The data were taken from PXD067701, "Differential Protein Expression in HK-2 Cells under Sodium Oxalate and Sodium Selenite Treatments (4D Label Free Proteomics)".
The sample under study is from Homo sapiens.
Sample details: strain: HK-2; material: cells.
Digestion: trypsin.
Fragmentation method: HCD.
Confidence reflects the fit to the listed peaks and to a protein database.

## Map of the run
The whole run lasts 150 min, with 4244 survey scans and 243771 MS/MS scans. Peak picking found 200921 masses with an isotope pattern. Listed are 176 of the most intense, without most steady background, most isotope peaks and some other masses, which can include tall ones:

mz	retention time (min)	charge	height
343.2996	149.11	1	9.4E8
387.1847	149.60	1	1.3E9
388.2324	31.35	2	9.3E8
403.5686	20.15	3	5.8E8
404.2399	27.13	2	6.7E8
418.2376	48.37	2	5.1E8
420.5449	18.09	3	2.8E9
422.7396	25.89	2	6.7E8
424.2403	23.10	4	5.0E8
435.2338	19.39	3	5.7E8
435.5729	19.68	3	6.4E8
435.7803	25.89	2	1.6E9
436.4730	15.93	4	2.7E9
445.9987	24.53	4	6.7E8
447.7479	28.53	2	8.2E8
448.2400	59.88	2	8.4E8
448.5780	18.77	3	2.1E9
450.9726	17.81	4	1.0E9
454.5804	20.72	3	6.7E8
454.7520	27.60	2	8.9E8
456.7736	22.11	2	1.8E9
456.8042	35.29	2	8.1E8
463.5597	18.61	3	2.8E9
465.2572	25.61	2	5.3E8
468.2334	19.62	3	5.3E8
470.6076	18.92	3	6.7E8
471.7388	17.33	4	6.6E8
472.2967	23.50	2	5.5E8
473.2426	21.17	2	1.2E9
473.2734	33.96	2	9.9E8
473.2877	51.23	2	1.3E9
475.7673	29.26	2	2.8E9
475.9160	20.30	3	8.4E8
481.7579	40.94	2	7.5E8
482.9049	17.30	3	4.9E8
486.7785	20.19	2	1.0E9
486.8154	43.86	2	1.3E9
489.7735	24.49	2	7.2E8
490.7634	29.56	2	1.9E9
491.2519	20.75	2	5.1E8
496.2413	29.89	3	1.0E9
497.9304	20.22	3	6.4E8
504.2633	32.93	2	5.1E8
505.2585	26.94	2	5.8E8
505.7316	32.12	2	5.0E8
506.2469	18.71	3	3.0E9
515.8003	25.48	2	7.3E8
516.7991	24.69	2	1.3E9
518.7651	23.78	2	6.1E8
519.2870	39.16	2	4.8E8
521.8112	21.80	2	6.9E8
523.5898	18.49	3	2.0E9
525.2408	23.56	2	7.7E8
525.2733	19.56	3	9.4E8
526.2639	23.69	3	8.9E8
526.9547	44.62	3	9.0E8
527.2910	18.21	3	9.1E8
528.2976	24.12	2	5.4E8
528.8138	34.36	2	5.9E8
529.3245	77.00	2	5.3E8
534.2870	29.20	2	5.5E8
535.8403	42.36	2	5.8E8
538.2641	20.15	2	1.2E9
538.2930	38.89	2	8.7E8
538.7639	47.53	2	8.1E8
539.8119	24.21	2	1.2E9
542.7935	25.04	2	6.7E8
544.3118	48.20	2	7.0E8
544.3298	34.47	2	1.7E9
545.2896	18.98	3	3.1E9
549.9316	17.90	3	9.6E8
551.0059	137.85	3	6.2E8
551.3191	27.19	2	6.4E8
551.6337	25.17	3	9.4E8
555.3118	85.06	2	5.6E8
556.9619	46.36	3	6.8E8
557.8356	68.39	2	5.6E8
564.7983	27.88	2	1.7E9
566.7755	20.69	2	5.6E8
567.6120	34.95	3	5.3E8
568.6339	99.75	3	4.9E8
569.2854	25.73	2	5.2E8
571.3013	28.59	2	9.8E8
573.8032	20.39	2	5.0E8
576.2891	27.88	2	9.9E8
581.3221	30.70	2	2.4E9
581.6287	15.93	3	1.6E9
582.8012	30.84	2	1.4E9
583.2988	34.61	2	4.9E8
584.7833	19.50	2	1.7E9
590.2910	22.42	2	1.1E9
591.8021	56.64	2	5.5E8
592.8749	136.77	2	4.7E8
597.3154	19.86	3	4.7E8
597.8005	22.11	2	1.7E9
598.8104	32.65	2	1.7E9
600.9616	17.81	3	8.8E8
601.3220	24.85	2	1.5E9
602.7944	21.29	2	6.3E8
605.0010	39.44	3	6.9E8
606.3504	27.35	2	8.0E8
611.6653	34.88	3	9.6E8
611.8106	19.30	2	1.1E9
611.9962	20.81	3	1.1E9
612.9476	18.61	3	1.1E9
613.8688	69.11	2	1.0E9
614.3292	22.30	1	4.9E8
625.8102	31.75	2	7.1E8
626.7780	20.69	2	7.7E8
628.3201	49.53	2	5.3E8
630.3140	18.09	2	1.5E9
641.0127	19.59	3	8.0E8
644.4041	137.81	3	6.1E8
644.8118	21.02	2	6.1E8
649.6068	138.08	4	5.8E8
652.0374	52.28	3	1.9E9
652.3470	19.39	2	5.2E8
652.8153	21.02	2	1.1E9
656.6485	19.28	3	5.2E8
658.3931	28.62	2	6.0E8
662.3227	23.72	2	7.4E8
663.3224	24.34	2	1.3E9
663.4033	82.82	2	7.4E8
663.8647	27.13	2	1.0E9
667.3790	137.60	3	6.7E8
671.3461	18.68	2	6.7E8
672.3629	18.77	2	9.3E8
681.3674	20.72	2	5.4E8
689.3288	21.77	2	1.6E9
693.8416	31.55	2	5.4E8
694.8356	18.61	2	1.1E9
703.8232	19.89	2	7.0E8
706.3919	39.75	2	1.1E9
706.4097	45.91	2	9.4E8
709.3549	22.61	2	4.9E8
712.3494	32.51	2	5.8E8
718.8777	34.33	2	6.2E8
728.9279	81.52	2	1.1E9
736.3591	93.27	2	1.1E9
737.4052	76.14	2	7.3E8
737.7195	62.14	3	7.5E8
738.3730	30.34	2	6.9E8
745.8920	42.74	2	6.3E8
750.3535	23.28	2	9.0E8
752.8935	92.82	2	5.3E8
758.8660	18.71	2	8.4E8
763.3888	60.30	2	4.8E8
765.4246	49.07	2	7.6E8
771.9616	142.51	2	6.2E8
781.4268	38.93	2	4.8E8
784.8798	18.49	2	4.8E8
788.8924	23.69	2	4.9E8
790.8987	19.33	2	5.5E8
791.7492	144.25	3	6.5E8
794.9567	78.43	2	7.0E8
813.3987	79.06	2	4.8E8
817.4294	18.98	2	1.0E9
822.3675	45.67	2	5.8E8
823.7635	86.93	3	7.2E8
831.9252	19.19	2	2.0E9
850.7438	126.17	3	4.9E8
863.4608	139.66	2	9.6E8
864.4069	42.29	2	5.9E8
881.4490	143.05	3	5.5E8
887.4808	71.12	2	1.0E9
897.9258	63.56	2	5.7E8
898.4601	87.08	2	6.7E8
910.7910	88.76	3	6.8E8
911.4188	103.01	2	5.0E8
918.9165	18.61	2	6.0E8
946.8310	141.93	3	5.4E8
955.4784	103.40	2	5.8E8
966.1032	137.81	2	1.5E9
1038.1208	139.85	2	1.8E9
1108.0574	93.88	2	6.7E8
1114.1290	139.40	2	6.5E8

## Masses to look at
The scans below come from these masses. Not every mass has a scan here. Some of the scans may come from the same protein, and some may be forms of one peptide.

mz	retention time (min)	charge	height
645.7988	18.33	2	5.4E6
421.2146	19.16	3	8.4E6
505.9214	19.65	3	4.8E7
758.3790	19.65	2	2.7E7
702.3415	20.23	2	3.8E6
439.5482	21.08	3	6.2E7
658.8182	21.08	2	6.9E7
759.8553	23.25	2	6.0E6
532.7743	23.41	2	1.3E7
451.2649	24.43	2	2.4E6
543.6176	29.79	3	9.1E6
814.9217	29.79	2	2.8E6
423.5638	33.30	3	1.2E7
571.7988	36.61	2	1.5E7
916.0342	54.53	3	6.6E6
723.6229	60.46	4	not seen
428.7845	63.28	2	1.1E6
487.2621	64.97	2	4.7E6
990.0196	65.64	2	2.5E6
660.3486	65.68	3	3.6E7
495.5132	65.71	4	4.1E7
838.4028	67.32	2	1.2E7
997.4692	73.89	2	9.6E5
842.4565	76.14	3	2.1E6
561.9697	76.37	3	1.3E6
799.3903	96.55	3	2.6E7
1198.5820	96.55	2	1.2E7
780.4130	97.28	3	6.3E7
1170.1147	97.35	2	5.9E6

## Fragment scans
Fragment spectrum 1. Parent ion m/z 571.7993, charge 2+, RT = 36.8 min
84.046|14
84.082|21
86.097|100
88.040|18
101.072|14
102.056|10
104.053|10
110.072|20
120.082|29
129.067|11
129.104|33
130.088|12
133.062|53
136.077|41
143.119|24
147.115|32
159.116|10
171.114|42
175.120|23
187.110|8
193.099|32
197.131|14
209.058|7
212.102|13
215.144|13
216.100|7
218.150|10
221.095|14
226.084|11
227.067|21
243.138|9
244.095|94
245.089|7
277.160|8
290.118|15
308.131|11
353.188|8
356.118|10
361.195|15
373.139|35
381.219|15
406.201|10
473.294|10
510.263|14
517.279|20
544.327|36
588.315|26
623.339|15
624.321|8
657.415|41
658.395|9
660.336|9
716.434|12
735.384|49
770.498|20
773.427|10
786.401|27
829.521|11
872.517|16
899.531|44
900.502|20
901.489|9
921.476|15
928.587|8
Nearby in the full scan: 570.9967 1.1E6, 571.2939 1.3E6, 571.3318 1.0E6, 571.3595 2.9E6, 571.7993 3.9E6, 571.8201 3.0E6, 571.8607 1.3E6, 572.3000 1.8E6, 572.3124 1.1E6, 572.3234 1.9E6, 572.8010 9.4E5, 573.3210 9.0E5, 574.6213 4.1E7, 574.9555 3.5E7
Rank 1: DQLYLEYAK
P(correct): 0.99
Peak labels: 86.10 = imm. L/I | 244.10 = b2 | 136.08 = imm. Y | 129.10 = y1-H2O | 147.12 = y1 | 786.40 = y6 | 84.08 = imm. K-NH3 | 227.07 = b2-NH3 | 88.04 = a1 | 381.22 = y3 | 623.34 = y5 | 84.05 = imm. E-H2O | 101.07 = imm. Q | 510.26 = y4 | 130.09 = y1-NH3 | 226.08 = b2-H2O | 406.20 = int. YLE | 218.15 = y2 | 102.06 = imm. E | 216.10 = a2

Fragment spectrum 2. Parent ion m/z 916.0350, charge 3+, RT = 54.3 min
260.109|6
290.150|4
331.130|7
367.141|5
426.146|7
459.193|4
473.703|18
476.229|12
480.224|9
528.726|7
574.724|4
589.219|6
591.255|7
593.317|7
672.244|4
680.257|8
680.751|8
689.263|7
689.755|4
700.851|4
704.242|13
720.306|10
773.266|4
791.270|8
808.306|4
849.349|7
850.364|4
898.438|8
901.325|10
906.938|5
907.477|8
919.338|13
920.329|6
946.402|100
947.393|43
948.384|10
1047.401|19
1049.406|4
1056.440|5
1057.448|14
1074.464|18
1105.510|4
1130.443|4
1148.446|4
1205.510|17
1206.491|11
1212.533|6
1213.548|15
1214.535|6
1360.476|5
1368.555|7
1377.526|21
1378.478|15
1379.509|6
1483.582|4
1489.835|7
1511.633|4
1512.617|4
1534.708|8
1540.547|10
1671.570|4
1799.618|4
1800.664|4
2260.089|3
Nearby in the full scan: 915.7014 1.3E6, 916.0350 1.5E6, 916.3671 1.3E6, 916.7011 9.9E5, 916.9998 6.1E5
Rank 1: [+43.0058]-MDHYDSQQTNDYMQPEEDWDR
P(correct): 0.70
Peak labels: 946.40 = y7 | 473.70 = y7++ | 1074.46 = y8 | 1205.51 = y9 | 1378.48 = b11 | 1057.45 = y8-NH3 | 476.23 = y3 | 720.31 = y5 | 680.75 = b11-H2O++ | 591.26 = y4 | 528.73 = y8-H2O++ | 1368.56 = y10 | 849.35 = y6 | 331.13 = int. DSQ | 920.33 = b7 | 260.11 = int. MQ | 1056.44 = y8-H2O | 1360.48 = b11-H2O | 689.76 = b11++ | 1483.58 = y11 | 290.15 = y2 | 459.19 = y3-NH3 | 1800.66 = b14

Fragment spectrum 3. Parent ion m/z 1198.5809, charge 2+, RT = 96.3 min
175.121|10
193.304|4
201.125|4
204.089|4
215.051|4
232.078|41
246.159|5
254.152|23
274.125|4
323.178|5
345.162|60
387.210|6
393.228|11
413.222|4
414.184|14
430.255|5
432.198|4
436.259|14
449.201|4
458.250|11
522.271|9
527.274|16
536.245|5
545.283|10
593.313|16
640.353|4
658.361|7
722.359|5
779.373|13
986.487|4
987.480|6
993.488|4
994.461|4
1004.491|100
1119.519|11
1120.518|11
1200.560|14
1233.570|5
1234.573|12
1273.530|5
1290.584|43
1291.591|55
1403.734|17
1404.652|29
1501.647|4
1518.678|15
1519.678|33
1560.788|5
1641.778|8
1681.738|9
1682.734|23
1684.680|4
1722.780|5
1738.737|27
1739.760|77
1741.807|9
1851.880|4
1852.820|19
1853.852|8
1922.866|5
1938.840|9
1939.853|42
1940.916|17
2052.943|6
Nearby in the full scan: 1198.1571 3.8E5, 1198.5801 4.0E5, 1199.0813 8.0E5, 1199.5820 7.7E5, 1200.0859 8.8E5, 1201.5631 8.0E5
Rank 1: AC[+57.0215]LISLGYDIGNDPQGEAEFAR
P(correct): 0.99
Peak labels: 1004.49 = y9 | 345.16 = b3 | 1291.59 = y12 13C | 1290.58 = y12 | 232.08 = b2 | 593.31 = y5 | 527.27 = b5-H2O | 1518.68 = y14 | 779.37 = y7 | 393.23 = y3 | 1120.52 = y10 13C | 458.25 = b4 | 1119.52 = y10 | 545.28 = b5 | 175.12 = y1 | 1681.74 = y15 | 522.27 = y4 | 658.36 = b6 | 387.21 = int. C[+57.0215]LI | 987.48 = y9-NH3 | 1273.53 = y12-NH3 | 1233.57 = y11 | 430.26 = a4 | 246.16 = y2 | 722.36 = y6 | 274.13 = int. C[+57.0215]L | 640.35 = b6-H2O | 986.49 = y9-H2O | 201.13 = int. IS | 1851.88 = y17 | 1501.65 = y14-NH3 | 993.49 = b9

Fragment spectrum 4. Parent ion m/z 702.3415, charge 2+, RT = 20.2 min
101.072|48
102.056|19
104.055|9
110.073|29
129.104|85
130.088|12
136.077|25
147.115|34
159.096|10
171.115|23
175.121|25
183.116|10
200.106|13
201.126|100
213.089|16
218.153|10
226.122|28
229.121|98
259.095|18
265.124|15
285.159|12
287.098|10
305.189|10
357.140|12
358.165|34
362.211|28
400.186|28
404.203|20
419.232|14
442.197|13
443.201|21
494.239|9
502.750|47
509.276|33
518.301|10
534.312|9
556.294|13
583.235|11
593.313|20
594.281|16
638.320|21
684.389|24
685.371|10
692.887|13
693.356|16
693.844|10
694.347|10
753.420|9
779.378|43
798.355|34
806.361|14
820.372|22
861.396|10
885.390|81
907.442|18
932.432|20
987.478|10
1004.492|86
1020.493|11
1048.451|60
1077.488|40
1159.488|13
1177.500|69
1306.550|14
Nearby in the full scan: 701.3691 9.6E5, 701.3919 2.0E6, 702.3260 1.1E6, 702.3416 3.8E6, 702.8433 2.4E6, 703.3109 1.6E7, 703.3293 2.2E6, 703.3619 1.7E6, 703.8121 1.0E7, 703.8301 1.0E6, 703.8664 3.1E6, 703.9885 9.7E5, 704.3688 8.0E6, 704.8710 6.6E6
Compared with scan 3, this peptide measures about 992.48 Da lighter. Recurring here: scan 3's y1, y5, y7 and y9.
Rank 1: IGNDPQGEAEFAR
P(correct): 0.99
Peak labels: 1004.49 = y9 | 101.07 = imm. Q | 502.75 = y9++ | 779.38 = y7 | 400.19 = b4 | 175.12 = y1 | 171.12 = b2 | 593.31 = y5 | 102.06 = imm. E | 907.44 = y8 | 285.16 = b3 | 494.24 = y9-NH3++

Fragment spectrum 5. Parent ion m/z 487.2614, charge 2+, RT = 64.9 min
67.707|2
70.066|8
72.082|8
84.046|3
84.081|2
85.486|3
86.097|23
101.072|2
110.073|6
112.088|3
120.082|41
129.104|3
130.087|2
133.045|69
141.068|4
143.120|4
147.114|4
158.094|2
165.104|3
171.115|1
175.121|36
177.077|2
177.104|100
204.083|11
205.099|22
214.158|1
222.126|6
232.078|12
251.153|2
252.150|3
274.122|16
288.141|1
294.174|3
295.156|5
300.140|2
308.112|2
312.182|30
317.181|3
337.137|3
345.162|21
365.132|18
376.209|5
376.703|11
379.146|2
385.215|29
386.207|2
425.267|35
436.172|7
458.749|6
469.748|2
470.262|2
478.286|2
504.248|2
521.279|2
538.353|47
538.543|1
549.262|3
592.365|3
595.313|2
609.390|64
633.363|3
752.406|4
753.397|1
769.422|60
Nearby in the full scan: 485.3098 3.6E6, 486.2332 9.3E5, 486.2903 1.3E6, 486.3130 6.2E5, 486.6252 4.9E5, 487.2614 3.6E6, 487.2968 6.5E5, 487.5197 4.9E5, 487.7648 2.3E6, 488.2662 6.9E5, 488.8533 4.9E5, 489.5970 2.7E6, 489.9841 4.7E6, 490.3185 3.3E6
Rank 1: GFC[+57.0215]ALIHR
P(correct): 0.99
Peak labels: 177.10 = a2 | 133.05 = imm. C(cam) | 609.39 = y5 | 769.42 = y6 | 538.35 = y4 | 120.08 = imm. F | 175.12 = y1 | 425.27 = y3 | 312.18 = y2 | 385.22 = y6++ | 86.10 = imm. L/I | 205.10 = b2 | 345.16 = int. C[+57.0215]AL | 365.13 = b3 | 232.08 = int. C[+57.0215]A | 204.08 = int. C[+57.0215]A-CO | 376.70 = y6-NH3++ | 436.17 = b4 | 458.75 = y7++ | 110.07 = imm. H | 295.16 = y2-NH3 | 592.37 = y5-NH3 | 337.14 = a3 | 112.09 = imm. R-NH3 | 308.11 = int. FC[+57.0215] | 158.09 = y1-NH3 | 379.15 = int. FC[+57.0215]A | 251.15 = int. IH

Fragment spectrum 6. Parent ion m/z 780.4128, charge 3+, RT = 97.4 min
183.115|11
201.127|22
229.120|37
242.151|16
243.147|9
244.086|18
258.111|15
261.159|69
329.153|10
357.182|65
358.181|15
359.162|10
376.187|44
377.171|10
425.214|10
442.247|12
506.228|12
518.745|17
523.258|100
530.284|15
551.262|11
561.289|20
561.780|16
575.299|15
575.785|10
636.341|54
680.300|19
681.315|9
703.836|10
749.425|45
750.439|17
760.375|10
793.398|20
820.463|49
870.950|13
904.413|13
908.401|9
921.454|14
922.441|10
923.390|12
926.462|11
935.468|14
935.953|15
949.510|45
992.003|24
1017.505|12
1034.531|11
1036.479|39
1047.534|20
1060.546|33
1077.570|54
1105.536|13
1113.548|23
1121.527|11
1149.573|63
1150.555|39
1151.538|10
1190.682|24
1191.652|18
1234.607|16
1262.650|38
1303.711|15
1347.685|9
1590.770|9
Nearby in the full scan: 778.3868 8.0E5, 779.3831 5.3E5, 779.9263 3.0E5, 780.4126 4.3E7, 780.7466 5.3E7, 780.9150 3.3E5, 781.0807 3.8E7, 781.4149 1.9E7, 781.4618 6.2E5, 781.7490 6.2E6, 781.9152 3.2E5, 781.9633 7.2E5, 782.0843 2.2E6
Rank 1: IDQLEGDHQLIQEALIFDNK
P(correct): 0.99
Peak labels: 523.26 = y4 | 261.16 = y2 | 357.18 = b3 | 1149.57 = b10 | 1077.57 = y9 | 636.34 = y5 | 820.46 = y7 | 949.51 = y8 | 749.43 = y6 | 376.19 = y3 | 1036.48 = b9 | 1262.65 = b11 | 229.12 = b2 | 1060.55 = y9-NH3 | 992.00 = y17++ | 1113.55 = y19++ | 201.13 = a2 | 1047.53 = y18-NH3++ | 518.75 = b9++ | 242.15 = int. QL | 358.18 = y3-H2O | 258.11 = int. QE | 1303.71 = y11 | 530.28 = y9-H2O++ | 935.47 = y16++ | 870.95 = y15++ | 506.23 = y4-NH3 | 926.46 = y16-H2O++ | 359.16 = y3-NH3 | 760.38 = b13++ | 243.15 = y2-H2O | 908.40 = b8 | 1590.77 = b14

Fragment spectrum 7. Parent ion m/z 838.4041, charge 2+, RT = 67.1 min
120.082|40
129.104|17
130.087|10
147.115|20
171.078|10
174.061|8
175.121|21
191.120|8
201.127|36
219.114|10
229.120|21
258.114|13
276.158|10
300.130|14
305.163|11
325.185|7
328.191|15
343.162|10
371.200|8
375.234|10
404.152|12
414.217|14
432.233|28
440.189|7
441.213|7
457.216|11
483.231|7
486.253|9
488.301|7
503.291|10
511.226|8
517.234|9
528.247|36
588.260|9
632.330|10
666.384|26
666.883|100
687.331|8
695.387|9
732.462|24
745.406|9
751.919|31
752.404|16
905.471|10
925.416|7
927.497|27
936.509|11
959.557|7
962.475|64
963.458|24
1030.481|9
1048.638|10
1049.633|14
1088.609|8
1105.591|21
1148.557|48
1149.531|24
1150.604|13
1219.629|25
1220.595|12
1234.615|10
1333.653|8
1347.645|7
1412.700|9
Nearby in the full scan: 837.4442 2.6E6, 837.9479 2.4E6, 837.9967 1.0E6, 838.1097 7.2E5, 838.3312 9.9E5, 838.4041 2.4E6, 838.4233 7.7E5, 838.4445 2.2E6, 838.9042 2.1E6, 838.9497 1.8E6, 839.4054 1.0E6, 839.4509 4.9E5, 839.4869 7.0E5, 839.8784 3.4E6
Rank 1: DINNAWGC[+57.0215]LEQVEK
P(correct): 0.99
Peak labels: 962.48 = y8 | 1148.56 = y9 | 201.13 = a2 | 528.25 = b5 | 229.12 = b2 | 147.12 = y1 | 129.10 = y1-H2O | 457.22 = b4 | 632.33 = y5 | 375.23 = y3 | 130.09 = y1-NH3 | 503.29 = y4 | 343.16 = b3 | 276.16 = y2 | 486.25 = y4-NH3 | 745.41 = y6 | 1333.65 = y11 | 511.23 = b5-NH3 | 440.19 = b4-NH3

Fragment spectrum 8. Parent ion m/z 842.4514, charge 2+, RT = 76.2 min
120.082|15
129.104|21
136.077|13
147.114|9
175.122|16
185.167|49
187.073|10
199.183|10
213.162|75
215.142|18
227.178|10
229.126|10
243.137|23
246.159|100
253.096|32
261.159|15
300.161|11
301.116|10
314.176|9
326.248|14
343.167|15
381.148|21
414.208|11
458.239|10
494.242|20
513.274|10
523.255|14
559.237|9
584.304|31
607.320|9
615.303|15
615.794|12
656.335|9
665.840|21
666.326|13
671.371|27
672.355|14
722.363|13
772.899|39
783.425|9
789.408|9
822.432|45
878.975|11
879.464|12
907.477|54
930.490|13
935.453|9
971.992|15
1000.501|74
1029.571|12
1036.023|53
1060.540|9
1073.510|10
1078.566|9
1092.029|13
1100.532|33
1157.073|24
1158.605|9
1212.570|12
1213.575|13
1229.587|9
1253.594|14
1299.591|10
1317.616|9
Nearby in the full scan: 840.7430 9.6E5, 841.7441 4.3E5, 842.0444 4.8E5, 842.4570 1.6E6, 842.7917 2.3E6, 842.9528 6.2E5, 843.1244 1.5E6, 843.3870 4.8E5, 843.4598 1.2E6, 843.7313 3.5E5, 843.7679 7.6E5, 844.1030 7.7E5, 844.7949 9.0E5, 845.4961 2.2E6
Compared with scan 6, this peptide measures about 655.33 Da lighter. The peaks in common include that scan's y2 and y4. Shifted by that mass: scan 6's b9 to 381.15 (b3 here), b10 to 494.24 (b4 here), b11 to 607.32 (b5 here), b14 to 935.45 (b8 here).
Rank 1: DHQLIQEALIFDNK
P(correct): 0.85
Peak labels: 253.10 = b2 | 129.10 = y1-H2O | 381.15 = b3 | 494.24 = b4 | 120.08 = imm. F | 261.16 = y2 | 523.26 = y4 | 147.11 = y1 | 935.45 = b8 | 607.32 = b5 | 1060.54 = y9-NH3

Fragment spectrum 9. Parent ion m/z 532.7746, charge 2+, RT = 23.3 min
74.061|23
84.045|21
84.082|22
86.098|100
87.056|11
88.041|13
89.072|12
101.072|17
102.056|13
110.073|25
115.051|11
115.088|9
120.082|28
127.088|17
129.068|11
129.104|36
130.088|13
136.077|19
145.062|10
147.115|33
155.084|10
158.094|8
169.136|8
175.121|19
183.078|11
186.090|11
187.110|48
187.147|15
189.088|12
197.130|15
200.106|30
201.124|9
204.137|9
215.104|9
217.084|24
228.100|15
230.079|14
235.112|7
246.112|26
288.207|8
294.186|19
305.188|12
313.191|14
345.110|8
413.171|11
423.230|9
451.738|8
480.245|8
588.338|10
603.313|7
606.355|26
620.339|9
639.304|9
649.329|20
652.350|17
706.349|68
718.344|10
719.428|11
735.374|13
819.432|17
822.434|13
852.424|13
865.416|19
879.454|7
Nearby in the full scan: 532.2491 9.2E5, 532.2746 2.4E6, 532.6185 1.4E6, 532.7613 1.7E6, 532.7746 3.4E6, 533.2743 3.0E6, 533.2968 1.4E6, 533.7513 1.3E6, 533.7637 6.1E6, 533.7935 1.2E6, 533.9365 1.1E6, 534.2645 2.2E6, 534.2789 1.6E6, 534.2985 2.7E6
Rank 1: SGTLGPEEFK
P(correct): 0.99
Peak labels: 86.10 = imm. L/I | 706.35 = y6 | 129.10 = y1-H2O | 147.12 = y1 | 120.08 = imm. F | 246.11 = b3 | 74.06 = imm. T | 84.08 = imm. K-NH3 | 84.05 = imm. E-H2O | 649.33 = y5 | 294.19 = y2 | 819.43 = y7 | 228.10 = b3-H2O | 102.06 = imm. E | 130.09 = y1-NH3 | 413.17 = int. GPEE | 145.06 = b2 | 423.23 = y3 | 480.25 = y9-H2O++ | 451.74 = y8-H2O++

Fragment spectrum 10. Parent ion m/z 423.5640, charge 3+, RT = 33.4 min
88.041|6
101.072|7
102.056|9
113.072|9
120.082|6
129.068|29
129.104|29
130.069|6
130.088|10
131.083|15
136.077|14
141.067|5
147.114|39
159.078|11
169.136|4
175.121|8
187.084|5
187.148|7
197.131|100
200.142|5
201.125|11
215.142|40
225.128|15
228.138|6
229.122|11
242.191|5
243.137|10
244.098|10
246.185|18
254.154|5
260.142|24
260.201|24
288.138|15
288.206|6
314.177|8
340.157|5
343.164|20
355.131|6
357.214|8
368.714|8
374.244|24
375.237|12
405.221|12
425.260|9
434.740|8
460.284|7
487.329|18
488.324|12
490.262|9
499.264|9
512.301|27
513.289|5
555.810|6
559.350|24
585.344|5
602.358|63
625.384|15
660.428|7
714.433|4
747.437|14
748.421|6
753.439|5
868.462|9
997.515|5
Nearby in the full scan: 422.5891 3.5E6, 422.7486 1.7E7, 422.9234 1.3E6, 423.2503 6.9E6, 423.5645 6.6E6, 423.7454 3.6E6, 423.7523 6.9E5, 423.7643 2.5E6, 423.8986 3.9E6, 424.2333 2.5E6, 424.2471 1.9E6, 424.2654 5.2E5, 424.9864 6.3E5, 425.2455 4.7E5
Rank 1: GTLEDQLSHLR
P(correct): 0.99
Peak labels: 512.30 = y4 | 625.38 = y5 | 131.08 = a2 | 159.08 = b2 | 490.26 = y8-H2O++ | 868.46 = y7 | 499.26 = y8++ | 102.06 = imm. E | 425.26 = y3 | 175.12 = y1 | 434.74 = y7++ | 368.71 = y6-NH3++ | 101.07 = imm. Q | 288.21 = y2 | 555.81 = y9++ | 88.04 = imm. D | 753.44 = y6 | 997.52 = y8 | 254.15 = b3-H2O | 141.07 = b2-H2O

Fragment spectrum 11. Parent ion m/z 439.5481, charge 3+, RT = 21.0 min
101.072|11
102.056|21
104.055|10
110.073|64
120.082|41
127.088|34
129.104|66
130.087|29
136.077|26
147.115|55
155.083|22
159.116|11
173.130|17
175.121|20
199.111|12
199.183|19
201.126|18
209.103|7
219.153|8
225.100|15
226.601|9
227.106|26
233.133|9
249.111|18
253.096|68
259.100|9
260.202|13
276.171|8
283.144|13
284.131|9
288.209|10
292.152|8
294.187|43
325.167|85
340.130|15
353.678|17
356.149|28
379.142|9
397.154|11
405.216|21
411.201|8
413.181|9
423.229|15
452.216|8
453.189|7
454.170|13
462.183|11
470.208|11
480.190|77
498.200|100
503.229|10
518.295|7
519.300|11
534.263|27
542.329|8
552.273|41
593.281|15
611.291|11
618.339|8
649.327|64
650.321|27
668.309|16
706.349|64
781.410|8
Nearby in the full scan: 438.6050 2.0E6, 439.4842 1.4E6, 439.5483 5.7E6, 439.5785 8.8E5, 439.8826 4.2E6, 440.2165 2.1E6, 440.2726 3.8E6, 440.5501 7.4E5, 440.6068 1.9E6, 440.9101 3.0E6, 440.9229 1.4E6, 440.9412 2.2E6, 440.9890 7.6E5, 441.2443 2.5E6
Compared with scan 9, the neutral mass is about 252.09 Da heavier. Recurring here: that scan's y1, y2, y3, y5 and y6. Moved by the same mass: scan 9's b2 to 397.15 (b4 here), b3 to 498.20 (b5 here).
Rank 1: DHSGTLGPEEFK
P(correct): 0.99
Peak labels: 498.20 = b5 | 325.17 = y5++ | 480.19 = b5-H2O | 253.10 = b2 | 129.10 = y1-H2O | 706.35 = y6 | 110.07 = imm. H | 649.33 = y5 | 147.12 = y1 | 294.19 = y2 | 552.27 = y4 | 120.08 = imm. F | 127.09 = int. GP-CO | 130.09 = y1-NH3 | 356.15 = int. PEE | 534.26 = y4-H2O | 227.11 = int. PE | 155.08 = int. GP | 405.22 = y3-H2O | 102.06 = imm. E | 353.68 = y6++ | 668.31 = b7 | 423.23 = y3 | 340.13 = b3 | 225.10 = a2 | 199.11 = int. PE-CO | 397.15 = b4 | 470.21 = a5 | 611.29 = b6 | 379.14 = b4-H2O | 276.17 = y2-H2O

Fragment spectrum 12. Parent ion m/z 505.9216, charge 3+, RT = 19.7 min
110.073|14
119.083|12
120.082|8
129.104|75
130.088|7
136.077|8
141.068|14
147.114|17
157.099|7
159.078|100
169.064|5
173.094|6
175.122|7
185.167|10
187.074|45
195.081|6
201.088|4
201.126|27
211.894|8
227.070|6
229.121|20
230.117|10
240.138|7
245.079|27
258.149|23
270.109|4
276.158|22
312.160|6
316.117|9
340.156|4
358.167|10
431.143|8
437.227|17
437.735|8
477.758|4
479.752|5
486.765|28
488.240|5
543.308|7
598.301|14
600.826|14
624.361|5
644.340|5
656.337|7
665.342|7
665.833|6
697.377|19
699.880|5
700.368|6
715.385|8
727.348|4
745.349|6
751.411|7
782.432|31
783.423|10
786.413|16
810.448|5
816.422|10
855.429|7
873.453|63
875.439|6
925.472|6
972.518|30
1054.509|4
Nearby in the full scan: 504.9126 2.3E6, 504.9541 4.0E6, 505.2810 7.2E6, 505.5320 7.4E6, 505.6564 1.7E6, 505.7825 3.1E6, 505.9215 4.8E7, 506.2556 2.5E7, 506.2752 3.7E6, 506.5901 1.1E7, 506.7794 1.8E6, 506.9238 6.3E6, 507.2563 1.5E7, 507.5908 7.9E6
Rank 1: DAEDIVGTARPDEK
P(correct): 0.99
Peak labels: 159.08 = a2 | 129.10 = y1-H2O | 873.45 = y8 | 187.07 = b2 | 972.52 = y9 | 486.77 = y9++ | 201.13 = int. DI-CO | 245.08 = int. ED | 258.15 = y2-H2O | 276.16 = y2 | 229.12 = int. DI | 697.38 = y6-H2O | 147.11 = y1 | 437.23 = y8++ | 600.83 = y11++ | 358.17 = int. EDI | 230.12 = int. GTA | 816.42 = y7 | 316.12 = b3 | 715.39 = y6 | 431.14 = b4 | 130.09 = y1-NH3 | 543.31 = y10++ | 665.34 = y12++ | 855.43 = y8-H2O | 157.10 = int. VG | 656.34 = y12-H2O++ | 227.07 = int. ED-H2O | 173.09 = int. TA | 644.34 = y5 | 488.24 = y4 | 169.06 = b2-H2O | 201.09 = int. AE | 477.76 = y9-H2O++ | 340.16 = int. EDI-H2O

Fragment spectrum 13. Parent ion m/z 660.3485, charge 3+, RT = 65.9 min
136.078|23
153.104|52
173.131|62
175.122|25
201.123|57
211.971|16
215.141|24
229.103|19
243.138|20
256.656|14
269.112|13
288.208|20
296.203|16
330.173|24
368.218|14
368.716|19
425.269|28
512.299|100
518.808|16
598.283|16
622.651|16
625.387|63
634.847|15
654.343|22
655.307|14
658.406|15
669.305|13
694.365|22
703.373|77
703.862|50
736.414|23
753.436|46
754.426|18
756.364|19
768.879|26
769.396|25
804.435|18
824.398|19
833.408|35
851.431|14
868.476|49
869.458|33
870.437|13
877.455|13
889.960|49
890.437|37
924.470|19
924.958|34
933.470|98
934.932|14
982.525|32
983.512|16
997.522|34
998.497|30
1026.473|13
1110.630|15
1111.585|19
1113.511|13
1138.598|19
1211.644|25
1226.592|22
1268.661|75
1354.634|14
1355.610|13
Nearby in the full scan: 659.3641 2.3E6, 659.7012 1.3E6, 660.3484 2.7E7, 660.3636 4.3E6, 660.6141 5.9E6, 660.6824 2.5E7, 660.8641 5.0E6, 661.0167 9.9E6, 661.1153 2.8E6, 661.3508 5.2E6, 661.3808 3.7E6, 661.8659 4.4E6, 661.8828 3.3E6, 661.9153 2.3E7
Against scan 10, this peptide measures about 710.35 Da heavier. Recurring here: scan 10's y1, y2, y3, y4, y5, y6, y7 and y8.
Rank 1: ISIEMHGTLEDQLSHLR
P(correct): 0.99
Peak labels: 512.30 = y4 | 933.47 = y16++ | 703.37 = y12++ | 1268.66 = y11 | 625.39 = y5 | 173.13 = a2 | 201.12 = b2 | 868.48 = y7 | 889.96 = y15++ | 753.44 = y6 | 833.41 = y14++ | 924.96 = y16-NH3++ | 997.52 = y8 | 982.53 = b9 | 425.27 = y3 | 768.88 = y13++ | 175.12 = y1 | 1211.64 = y10 | 215.14 = int. TL | 736.41 = y6-NH3 | 694.37 = y12-H2O++ | 1226.59 = b11 | 654.34 = precursor-H2O+++ | 243.14 = int. IE | 288.21 = y2 | 368.72 = y6-NH3++ | 924.47 = y16-H2O++ | 824.40 = y14-H2O++ | 622.65 = y16+++ | 296.20 = b3-H2O | 634.85 = y11++ | 368.22 = y6-H2O++ | 851.43 = y7-NH3 | 1354.63 = b12 | 256.66 = y4++ | 269.11 = int. MH | 669.31 = b12-NH3++

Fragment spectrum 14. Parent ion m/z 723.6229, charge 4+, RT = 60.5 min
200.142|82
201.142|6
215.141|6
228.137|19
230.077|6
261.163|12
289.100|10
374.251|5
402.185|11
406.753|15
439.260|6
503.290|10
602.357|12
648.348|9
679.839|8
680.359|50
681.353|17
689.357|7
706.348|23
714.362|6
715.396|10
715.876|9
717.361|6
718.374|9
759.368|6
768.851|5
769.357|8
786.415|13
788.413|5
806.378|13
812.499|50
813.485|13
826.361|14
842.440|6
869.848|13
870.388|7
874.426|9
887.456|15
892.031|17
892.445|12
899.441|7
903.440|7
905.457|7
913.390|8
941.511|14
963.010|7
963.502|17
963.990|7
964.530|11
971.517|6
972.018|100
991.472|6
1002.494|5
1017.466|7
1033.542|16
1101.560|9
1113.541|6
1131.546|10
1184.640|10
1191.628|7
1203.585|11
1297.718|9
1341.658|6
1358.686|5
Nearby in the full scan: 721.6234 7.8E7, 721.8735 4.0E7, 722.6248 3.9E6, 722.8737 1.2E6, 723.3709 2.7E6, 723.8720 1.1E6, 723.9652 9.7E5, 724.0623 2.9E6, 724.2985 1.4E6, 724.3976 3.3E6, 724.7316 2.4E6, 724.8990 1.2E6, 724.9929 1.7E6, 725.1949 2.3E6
Rank 1: none found

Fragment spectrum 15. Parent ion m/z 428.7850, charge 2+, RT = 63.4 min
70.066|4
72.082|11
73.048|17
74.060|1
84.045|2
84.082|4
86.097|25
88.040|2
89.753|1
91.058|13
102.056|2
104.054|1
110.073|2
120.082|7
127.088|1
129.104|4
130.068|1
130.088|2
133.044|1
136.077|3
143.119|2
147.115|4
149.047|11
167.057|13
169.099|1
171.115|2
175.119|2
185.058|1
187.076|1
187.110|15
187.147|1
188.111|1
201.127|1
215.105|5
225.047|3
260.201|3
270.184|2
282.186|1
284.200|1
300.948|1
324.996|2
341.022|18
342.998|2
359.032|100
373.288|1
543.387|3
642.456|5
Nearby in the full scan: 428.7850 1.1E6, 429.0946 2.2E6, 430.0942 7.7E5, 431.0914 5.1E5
Rank 1: DVVAVILK
P(correct): 0.75
Peak labels: 86.10 = imm. L/I | 187.11 = a2 | 72.08 = imm. V | 642.46 = y6 | 215.11 = b2 | 129.10 = y1-H2O | 147.12 = y1 | 84.08 = imm. K-NH3 | 260.20 = y2 | 543.39 = y5 | 88.04 = a1 | 270.18 = int. VVA | 130.09 = y1-NH3 | 284.20 = int. AVI | 373.29 = y3

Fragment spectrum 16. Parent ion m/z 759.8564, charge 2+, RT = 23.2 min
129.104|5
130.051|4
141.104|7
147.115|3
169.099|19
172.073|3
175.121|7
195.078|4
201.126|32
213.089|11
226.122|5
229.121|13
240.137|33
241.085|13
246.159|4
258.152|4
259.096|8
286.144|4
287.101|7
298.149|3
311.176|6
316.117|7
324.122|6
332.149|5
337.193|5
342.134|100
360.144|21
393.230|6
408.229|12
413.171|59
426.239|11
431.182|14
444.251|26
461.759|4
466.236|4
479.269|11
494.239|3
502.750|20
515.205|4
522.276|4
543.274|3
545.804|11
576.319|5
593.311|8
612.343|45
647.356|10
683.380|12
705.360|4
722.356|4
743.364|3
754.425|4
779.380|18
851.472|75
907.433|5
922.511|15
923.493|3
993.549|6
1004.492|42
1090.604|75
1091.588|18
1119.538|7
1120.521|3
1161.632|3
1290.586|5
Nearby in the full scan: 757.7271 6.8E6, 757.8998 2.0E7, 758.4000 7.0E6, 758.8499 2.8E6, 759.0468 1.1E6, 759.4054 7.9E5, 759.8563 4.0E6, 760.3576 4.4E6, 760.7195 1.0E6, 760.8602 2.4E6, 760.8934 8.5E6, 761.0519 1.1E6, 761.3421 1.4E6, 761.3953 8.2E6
Against scan 4, this peptide measures about 115.03 Da heavier. The peaks in common include scan 4's y1, y5, y7, y8, y9 and y9++. Shifted by that mass: that scan's b2 to 286.14 (b3 here).
Rank 1: DIGNDPQGEAEFAR
P(correct): 0.99
Peak labels: 1004.49 = y9 | 201.13 = a2 | 502.75 = y9++ | 779.38 = y7 | 229.12 = b2 | 593.31 = y5 | 175.12 = y1 | 393.23 = y3 | 1290.59 = y12 | 907.43 = y8 | 286.14 = b3 | 246.16 = y2 | 722.36 = y6 | 522.28 = y4 | 494.24 = y9-NH3++

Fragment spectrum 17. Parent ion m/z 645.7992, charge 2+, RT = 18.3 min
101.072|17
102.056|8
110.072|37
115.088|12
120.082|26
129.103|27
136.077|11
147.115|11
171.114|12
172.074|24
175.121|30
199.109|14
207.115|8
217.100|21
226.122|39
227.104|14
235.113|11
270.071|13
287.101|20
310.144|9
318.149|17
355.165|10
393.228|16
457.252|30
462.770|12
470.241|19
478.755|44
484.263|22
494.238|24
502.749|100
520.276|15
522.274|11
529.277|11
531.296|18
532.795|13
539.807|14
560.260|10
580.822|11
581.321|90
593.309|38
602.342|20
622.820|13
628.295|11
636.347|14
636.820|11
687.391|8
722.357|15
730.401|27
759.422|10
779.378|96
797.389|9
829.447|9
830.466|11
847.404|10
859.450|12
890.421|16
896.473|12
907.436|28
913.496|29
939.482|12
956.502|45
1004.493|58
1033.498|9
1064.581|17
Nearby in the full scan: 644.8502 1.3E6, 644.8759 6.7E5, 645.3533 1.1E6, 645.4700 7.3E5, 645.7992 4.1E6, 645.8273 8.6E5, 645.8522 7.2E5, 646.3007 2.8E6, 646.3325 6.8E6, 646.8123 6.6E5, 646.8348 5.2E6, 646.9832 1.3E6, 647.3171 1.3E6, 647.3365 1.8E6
Against scan 4, this peptide measures about 113.08 Da lighter. Recurring here: that scan's y1, y5, y7, y8, y9 and y9++. Shifted by that mass: scan 4's b3 to 172.07 (b2 here), b4 to 287.10 (b3 here).
Rank 1: GNDPQGEAEFAR
P(correct): 0.99
Peak labels: 502.75 = y9++ | 779.38 = y7 | 1004.49 = y9 | 593.31 = y5 | 175.12 = y1 | 907.44 = y8 | 120.08 = imm. F | 494.24 = y9-NH3++ | 172.07 = b2 | 287.10 = b3 | 101.07 = imm. Q | 393.23 = y3 | 722.36 = y6 | 270.07 = b3-NH3 | 522.27 = y4 | 560.26 = y10++ | 102.06 = imm. E

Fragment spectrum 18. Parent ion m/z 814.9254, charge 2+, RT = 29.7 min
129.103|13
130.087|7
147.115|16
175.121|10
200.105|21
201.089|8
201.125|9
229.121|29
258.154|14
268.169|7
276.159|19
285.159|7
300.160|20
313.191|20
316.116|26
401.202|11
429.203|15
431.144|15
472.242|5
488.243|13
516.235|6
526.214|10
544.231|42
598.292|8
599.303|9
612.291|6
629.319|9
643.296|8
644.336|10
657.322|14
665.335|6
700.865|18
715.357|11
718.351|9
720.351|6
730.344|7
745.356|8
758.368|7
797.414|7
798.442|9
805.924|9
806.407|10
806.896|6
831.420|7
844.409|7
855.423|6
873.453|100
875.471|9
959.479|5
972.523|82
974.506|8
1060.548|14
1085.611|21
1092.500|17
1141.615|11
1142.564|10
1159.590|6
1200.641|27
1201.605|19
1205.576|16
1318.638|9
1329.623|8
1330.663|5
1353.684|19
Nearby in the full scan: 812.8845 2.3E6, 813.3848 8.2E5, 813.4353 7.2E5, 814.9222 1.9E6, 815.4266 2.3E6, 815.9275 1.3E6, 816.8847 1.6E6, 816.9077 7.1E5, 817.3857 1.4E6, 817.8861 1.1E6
Compared with scan 12, this peptide measures about 113.09 Da heavier. The peaks in common include scan 12's y1, y2, y4, y5, y8, y9 and y12++. Shifted by that mass: scan 12's b2 to 300.16 (b3 here), b3 to 429.20 (b4 here), b4 to 544.23 (b5 here).
Rank 1: LDAEDIVGTARPDEK
P(correct): 0.99
Peak labels: 873.45 = y8 | 972.52 = y9 | 544.23 = b5 | 229.12 = b2 | 1200.64 = y11 | 316.12 = int. DAE | 1085.61 = y10 | 300.16 = b3 | 276.16 = y2 | 1353.68 = b13 | 700.87 = y13++ | 147.12 = y1 | 429.20 = b4 | 431.14 = int. DAED | 657.32 = b6 | 129.10 = y1-H2O | 488.24 = y4 | 1141.62 = b11 | 806.41 = precursor-NH3++ | 644.34 = y5 | 526.21 = b5-H2O | 805.92 = precursor-H2O++ | 629.32 = a6 | 201.13 = a2 | 201.09 = int. AE | 758.37 = y14++ | 130.09 = y1-NH3 | 665.34 = y12++ | 516.24 = a5

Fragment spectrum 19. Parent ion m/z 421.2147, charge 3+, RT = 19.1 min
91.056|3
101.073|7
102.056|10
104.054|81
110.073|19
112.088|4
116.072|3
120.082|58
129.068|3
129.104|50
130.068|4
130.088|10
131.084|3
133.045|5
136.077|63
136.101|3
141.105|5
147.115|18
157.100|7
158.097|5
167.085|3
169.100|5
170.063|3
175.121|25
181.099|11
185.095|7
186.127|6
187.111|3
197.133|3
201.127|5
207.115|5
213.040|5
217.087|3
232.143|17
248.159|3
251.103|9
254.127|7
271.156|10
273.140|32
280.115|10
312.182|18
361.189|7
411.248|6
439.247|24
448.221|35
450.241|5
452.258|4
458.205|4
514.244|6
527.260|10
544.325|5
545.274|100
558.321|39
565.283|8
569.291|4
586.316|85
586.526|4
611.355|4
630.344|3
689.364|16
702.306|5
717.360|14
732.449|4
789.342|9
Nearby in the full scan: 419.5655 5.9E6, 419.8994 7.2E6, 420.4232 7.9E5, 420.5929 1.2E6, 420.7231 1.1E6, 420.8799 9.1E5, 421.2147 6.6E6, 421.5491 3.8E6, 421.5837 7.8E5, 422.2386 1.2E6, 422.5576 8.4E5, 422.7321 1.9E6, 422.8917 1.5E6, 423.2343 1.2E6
Rank 1: NRPAFMPSEGR
P(correct): 0.99
Peak labels: 545.27 = y5 | 586.32 = b5 | 104.05 = imm. M | 120.08 = imm. F | 558.32 = a5 | 448.22 = y4 | 273.14 = y5++ | 175.12 = y1 | 439.25 = b4 | 232.14 = y2 | 689.36 = a6 | 717.36 = b6 | 181.10 = y3++ | 527.26 = y5-H2O | 271.16 = b2 | 102.06 = imm. E | 565.28 = y10-H2O++ | 185.10 = int. PS | 157.10 = int. PS-CO | 254.13 = b2-NH3 | 361.19 = y3 | 411.25 = a4 | 141.11 = int. PA-CO | 169.10 = int. PA | 158.10 = y1-NH3 | 112.09 = imm. R-NH3 | 569.29 = b5-NH3 | 167.09 = int. PS-H2O

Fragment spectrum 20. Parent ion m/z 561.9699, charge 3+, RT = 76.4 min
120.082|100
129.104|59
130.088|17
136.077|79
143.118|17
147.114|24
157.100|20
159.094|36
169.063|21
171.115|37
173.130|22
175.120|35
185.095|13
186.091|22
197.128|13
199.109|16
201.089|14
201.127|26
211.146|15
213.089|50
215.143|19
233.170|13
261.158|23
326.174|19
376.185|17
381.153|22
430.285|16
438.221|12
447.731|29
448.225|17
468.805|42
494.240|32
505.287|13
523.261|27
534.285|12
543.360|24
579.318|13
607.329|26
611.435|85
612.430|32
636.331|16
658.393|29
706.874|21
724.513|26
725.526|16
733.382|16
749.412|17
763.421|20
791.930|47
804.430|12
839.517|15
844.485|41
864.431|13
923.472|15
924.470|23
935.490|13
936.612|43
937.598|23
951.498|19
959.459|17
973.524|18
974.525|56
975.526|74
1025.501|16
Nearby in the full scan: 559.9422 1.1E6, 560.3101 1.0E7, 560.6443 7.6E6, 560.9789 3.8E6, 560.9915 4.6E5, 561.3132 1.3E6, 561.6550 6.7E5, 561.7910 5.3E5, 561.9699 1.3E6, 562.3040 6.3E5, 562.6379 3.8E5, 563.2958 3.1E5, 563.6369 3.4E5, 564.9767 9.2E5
The same neutral mass as scan 8, at another charge and at about the same time. Shared peaks include that scan's b3, b4, b5, y1, y2 and y4.
Rank 1: DHQLIQEALIFDNK
P(correct): 0.99
Peak labels: 120.08 = imm. F | 129.10 = y1-H2O | 494.24 = b4 | 523.26 = y4 | 607.33 = b5 | 147.11 = y1 | 261.16 = y2 | 381.15 = b3 | 376.19 = y3 | 130.09 = y1-NH3 | 749.41 = y6 | 636.33 = y5 | 864.43 = b7

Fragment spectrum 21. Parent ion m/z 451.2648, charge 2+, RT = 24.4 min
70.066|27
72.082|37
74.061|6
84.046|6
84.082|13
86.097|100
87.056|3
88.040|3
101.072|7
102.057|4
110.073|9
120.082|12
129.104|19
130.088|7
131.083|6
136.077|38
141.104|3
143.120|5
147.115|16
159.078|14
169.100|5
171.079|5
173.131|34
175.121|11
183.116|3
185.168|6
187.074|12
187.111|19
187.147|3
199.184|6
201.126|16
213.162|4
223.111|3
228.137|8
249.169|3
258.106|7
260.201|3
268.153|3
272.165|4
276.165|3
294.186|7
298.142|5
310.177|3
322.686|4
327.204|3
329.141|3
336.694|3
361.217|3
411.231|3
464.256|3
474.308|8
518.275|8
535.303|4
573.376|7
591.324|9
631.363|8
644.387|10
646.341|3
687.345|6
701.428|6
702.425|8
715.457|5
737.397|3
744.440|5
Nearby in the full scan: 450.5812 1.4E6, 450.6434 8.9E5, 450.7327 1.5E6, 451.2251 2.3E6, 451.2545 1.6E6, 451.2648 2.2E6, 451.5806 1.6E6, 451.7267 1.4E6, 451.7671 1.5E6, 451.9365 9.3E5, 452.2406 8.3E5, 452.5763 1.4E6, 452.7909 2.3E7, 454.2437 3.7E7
Rank 1: DAAAVLVSR
P(correct): 0.95
Peak labels: 86.10 = imm. L/I | 72.08 = imm. V | 159.08 = a2 | 187.07 = b2 | 175.12 = y1 | 474.31 = y4 | 573.38 = y5 | 258.11 = b3 | 715.46 = y7 | 329.14 = b4 | 361.22 = y3 | 88.04 = a1

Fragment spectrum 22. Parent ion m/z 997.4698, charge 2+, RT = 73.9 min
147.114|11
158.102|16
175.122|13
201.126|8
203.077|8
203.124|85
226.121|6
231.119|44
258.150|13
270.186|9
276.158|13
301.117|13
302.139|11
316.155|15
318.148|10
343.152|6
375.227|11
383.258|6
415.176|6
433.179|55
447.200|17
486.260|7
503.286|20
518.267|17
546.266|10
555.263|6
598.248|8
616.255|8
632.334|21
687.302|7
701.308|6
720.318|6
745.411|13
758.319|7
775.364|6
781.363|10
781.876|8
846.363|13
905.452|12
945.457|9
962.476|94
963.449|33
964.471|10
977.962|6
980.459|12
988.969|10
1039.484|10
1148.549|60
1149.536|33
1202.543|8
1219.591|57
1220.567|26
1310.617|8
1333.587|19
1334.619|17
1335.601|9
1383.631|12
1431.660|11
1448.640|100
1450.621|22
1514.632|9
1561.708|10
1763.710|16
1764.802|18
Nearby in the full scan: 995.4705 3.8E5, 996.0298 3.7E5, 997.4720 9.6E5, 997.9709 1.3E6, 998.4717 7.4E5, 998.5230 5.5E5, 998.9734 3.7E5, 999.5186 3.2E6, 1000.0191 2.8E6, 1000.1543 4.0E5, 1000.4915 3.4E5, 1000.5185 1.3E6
Against scan 7, this peptide measures about 318.13 Da heavier. The peaks in common include scan 7's y1, y2, y3, y4, y5, y6, y8 and y9. Shifted by that mass: scan 7's b5 to 846.36 (b8 here).
Rank 1: MVSDINN[+0.9840]AWGC[+57.0215]LEQVEK
P(correct): 0.98
Peak labels: 1448.64 = y12 | 962.48 = y8 | 203.12 = a2 | 1148.55 = y9 | 1219.59 = y10 | 433.18 = b4 | 231.12 = b2 | 632.33 = y5 | 503.29 = y4 | 1334.62 = y11 | 518.27 = a5 | 316.16 = int. SDI | 301.12 = int. NN[+0.9840]A | 258.15 = y2-H2O | 745.41 = y6 | 276.16 = y2 | 846.36 = b8 | 905.45 = y7 | 302.14 = int. VSD | 1431.66 = y12-NH3 | 375.23 = y3 | 147.11 = y1 | 781.36 = y13++ | 546.27 = b5 | 318.15 = b3 | 945.46 = y8-NH3 | 1202.54 = y10-NH3 | 758.32 = b7-NH3 | 486.26 = y4-NH3 | 415.18 = b4-H2O

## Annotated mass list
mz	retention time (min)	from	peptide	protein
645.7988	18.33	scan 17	GNDPQGEAEFAR	ACTN1
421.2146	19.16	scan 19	NRPAFMPSEGR	ACTN1
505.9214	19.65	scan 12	DAEDIVGTARPDEK	ACTN1
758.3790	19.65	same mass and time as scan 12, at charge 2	DAEDIVGTARPDEK	ACTN1
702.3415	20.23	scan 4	IGNDPQGEAEFAR	ACTN1
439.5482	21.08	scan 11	DHSGTLGPEEFK	ACTN1
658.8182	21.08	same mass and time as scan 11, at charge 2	DHSGTLGPEEFK	ACTN1
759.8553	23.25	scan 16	DIGNDPQGEAEFAR	ACTN1
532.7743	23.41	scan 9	SGTLGPEEFK	ACTN1
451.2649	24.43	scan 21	DAAAVLVSR	TBCD
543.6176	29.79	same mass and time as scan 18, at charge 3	LDAEDIVGTARPDEK	ACTN1
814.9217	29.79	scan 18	LDAEDIVGTARPDEK	ACTN1
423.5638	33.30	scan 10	GTLEDQLSHLR	ACTN1
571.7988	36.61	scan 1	DQLYLEYAK	ACTN1
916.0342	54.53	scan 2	[+43.0058]-MDHYDSQQTNDYMQPEEDWDR (uncertain)	ACTN1, if the peptide is right
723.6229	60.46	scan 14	unlabelled	-
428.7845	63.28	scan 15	DVVAVILK (uncertain)	TBCD, if the peptide is right
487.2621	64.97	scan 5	GFC[+57.0215]ALIHR	ACTN1
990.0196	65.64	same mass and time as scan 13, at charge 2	ISIEMHGTLEDQLSHLR	ACTN1
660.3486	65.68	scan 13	ISIEMHGTLEDQLSHLR	ACTN1
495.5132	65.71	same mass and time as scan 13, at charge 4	ISIEMHGTLEDQLSHLR	ACTN1
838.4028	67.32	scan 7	DINNAWGC[+57.0215]LEQVEK	ACTN1
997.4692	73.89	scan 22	MVSDINN[+0.9840]AWGC[+57.0215]LEQVEK	ACTN1
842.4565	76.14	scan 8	DHQLIQEALIFDNK	ACTN1
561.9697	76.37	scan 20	DHQLIQEALIFDNK	ACTN1
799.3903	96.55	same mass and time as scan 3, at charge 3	AC[+57.0215]LISLGYDIGNDPQGEAEFAR	ACTN1
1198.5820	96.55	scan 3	AC[+57.0215]LISLGYDIGNDPQGEAEFAR	ACTN1
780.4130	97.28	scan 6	IDQLEGDHQLIQEALIFDNK	ACTN1
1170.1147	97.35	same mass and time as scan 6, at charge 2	IDQLEGDHQLIQEALIFDNK	ACTN1

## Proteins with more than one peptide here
- Scans 1, 3, 4, 5, 6, 7, 8, 9, 10, 11, 12, 13, 16, 17, 18, 19, 20 and 22: 17 peptides of Alpha-actinin-1 (ACTN1, P12814). These scans cover residues 178-185, 222-236, 349-376, 508-516, 656-672, 685-704 and 761-794 of its 892 residues. Scan 2 may belong here too.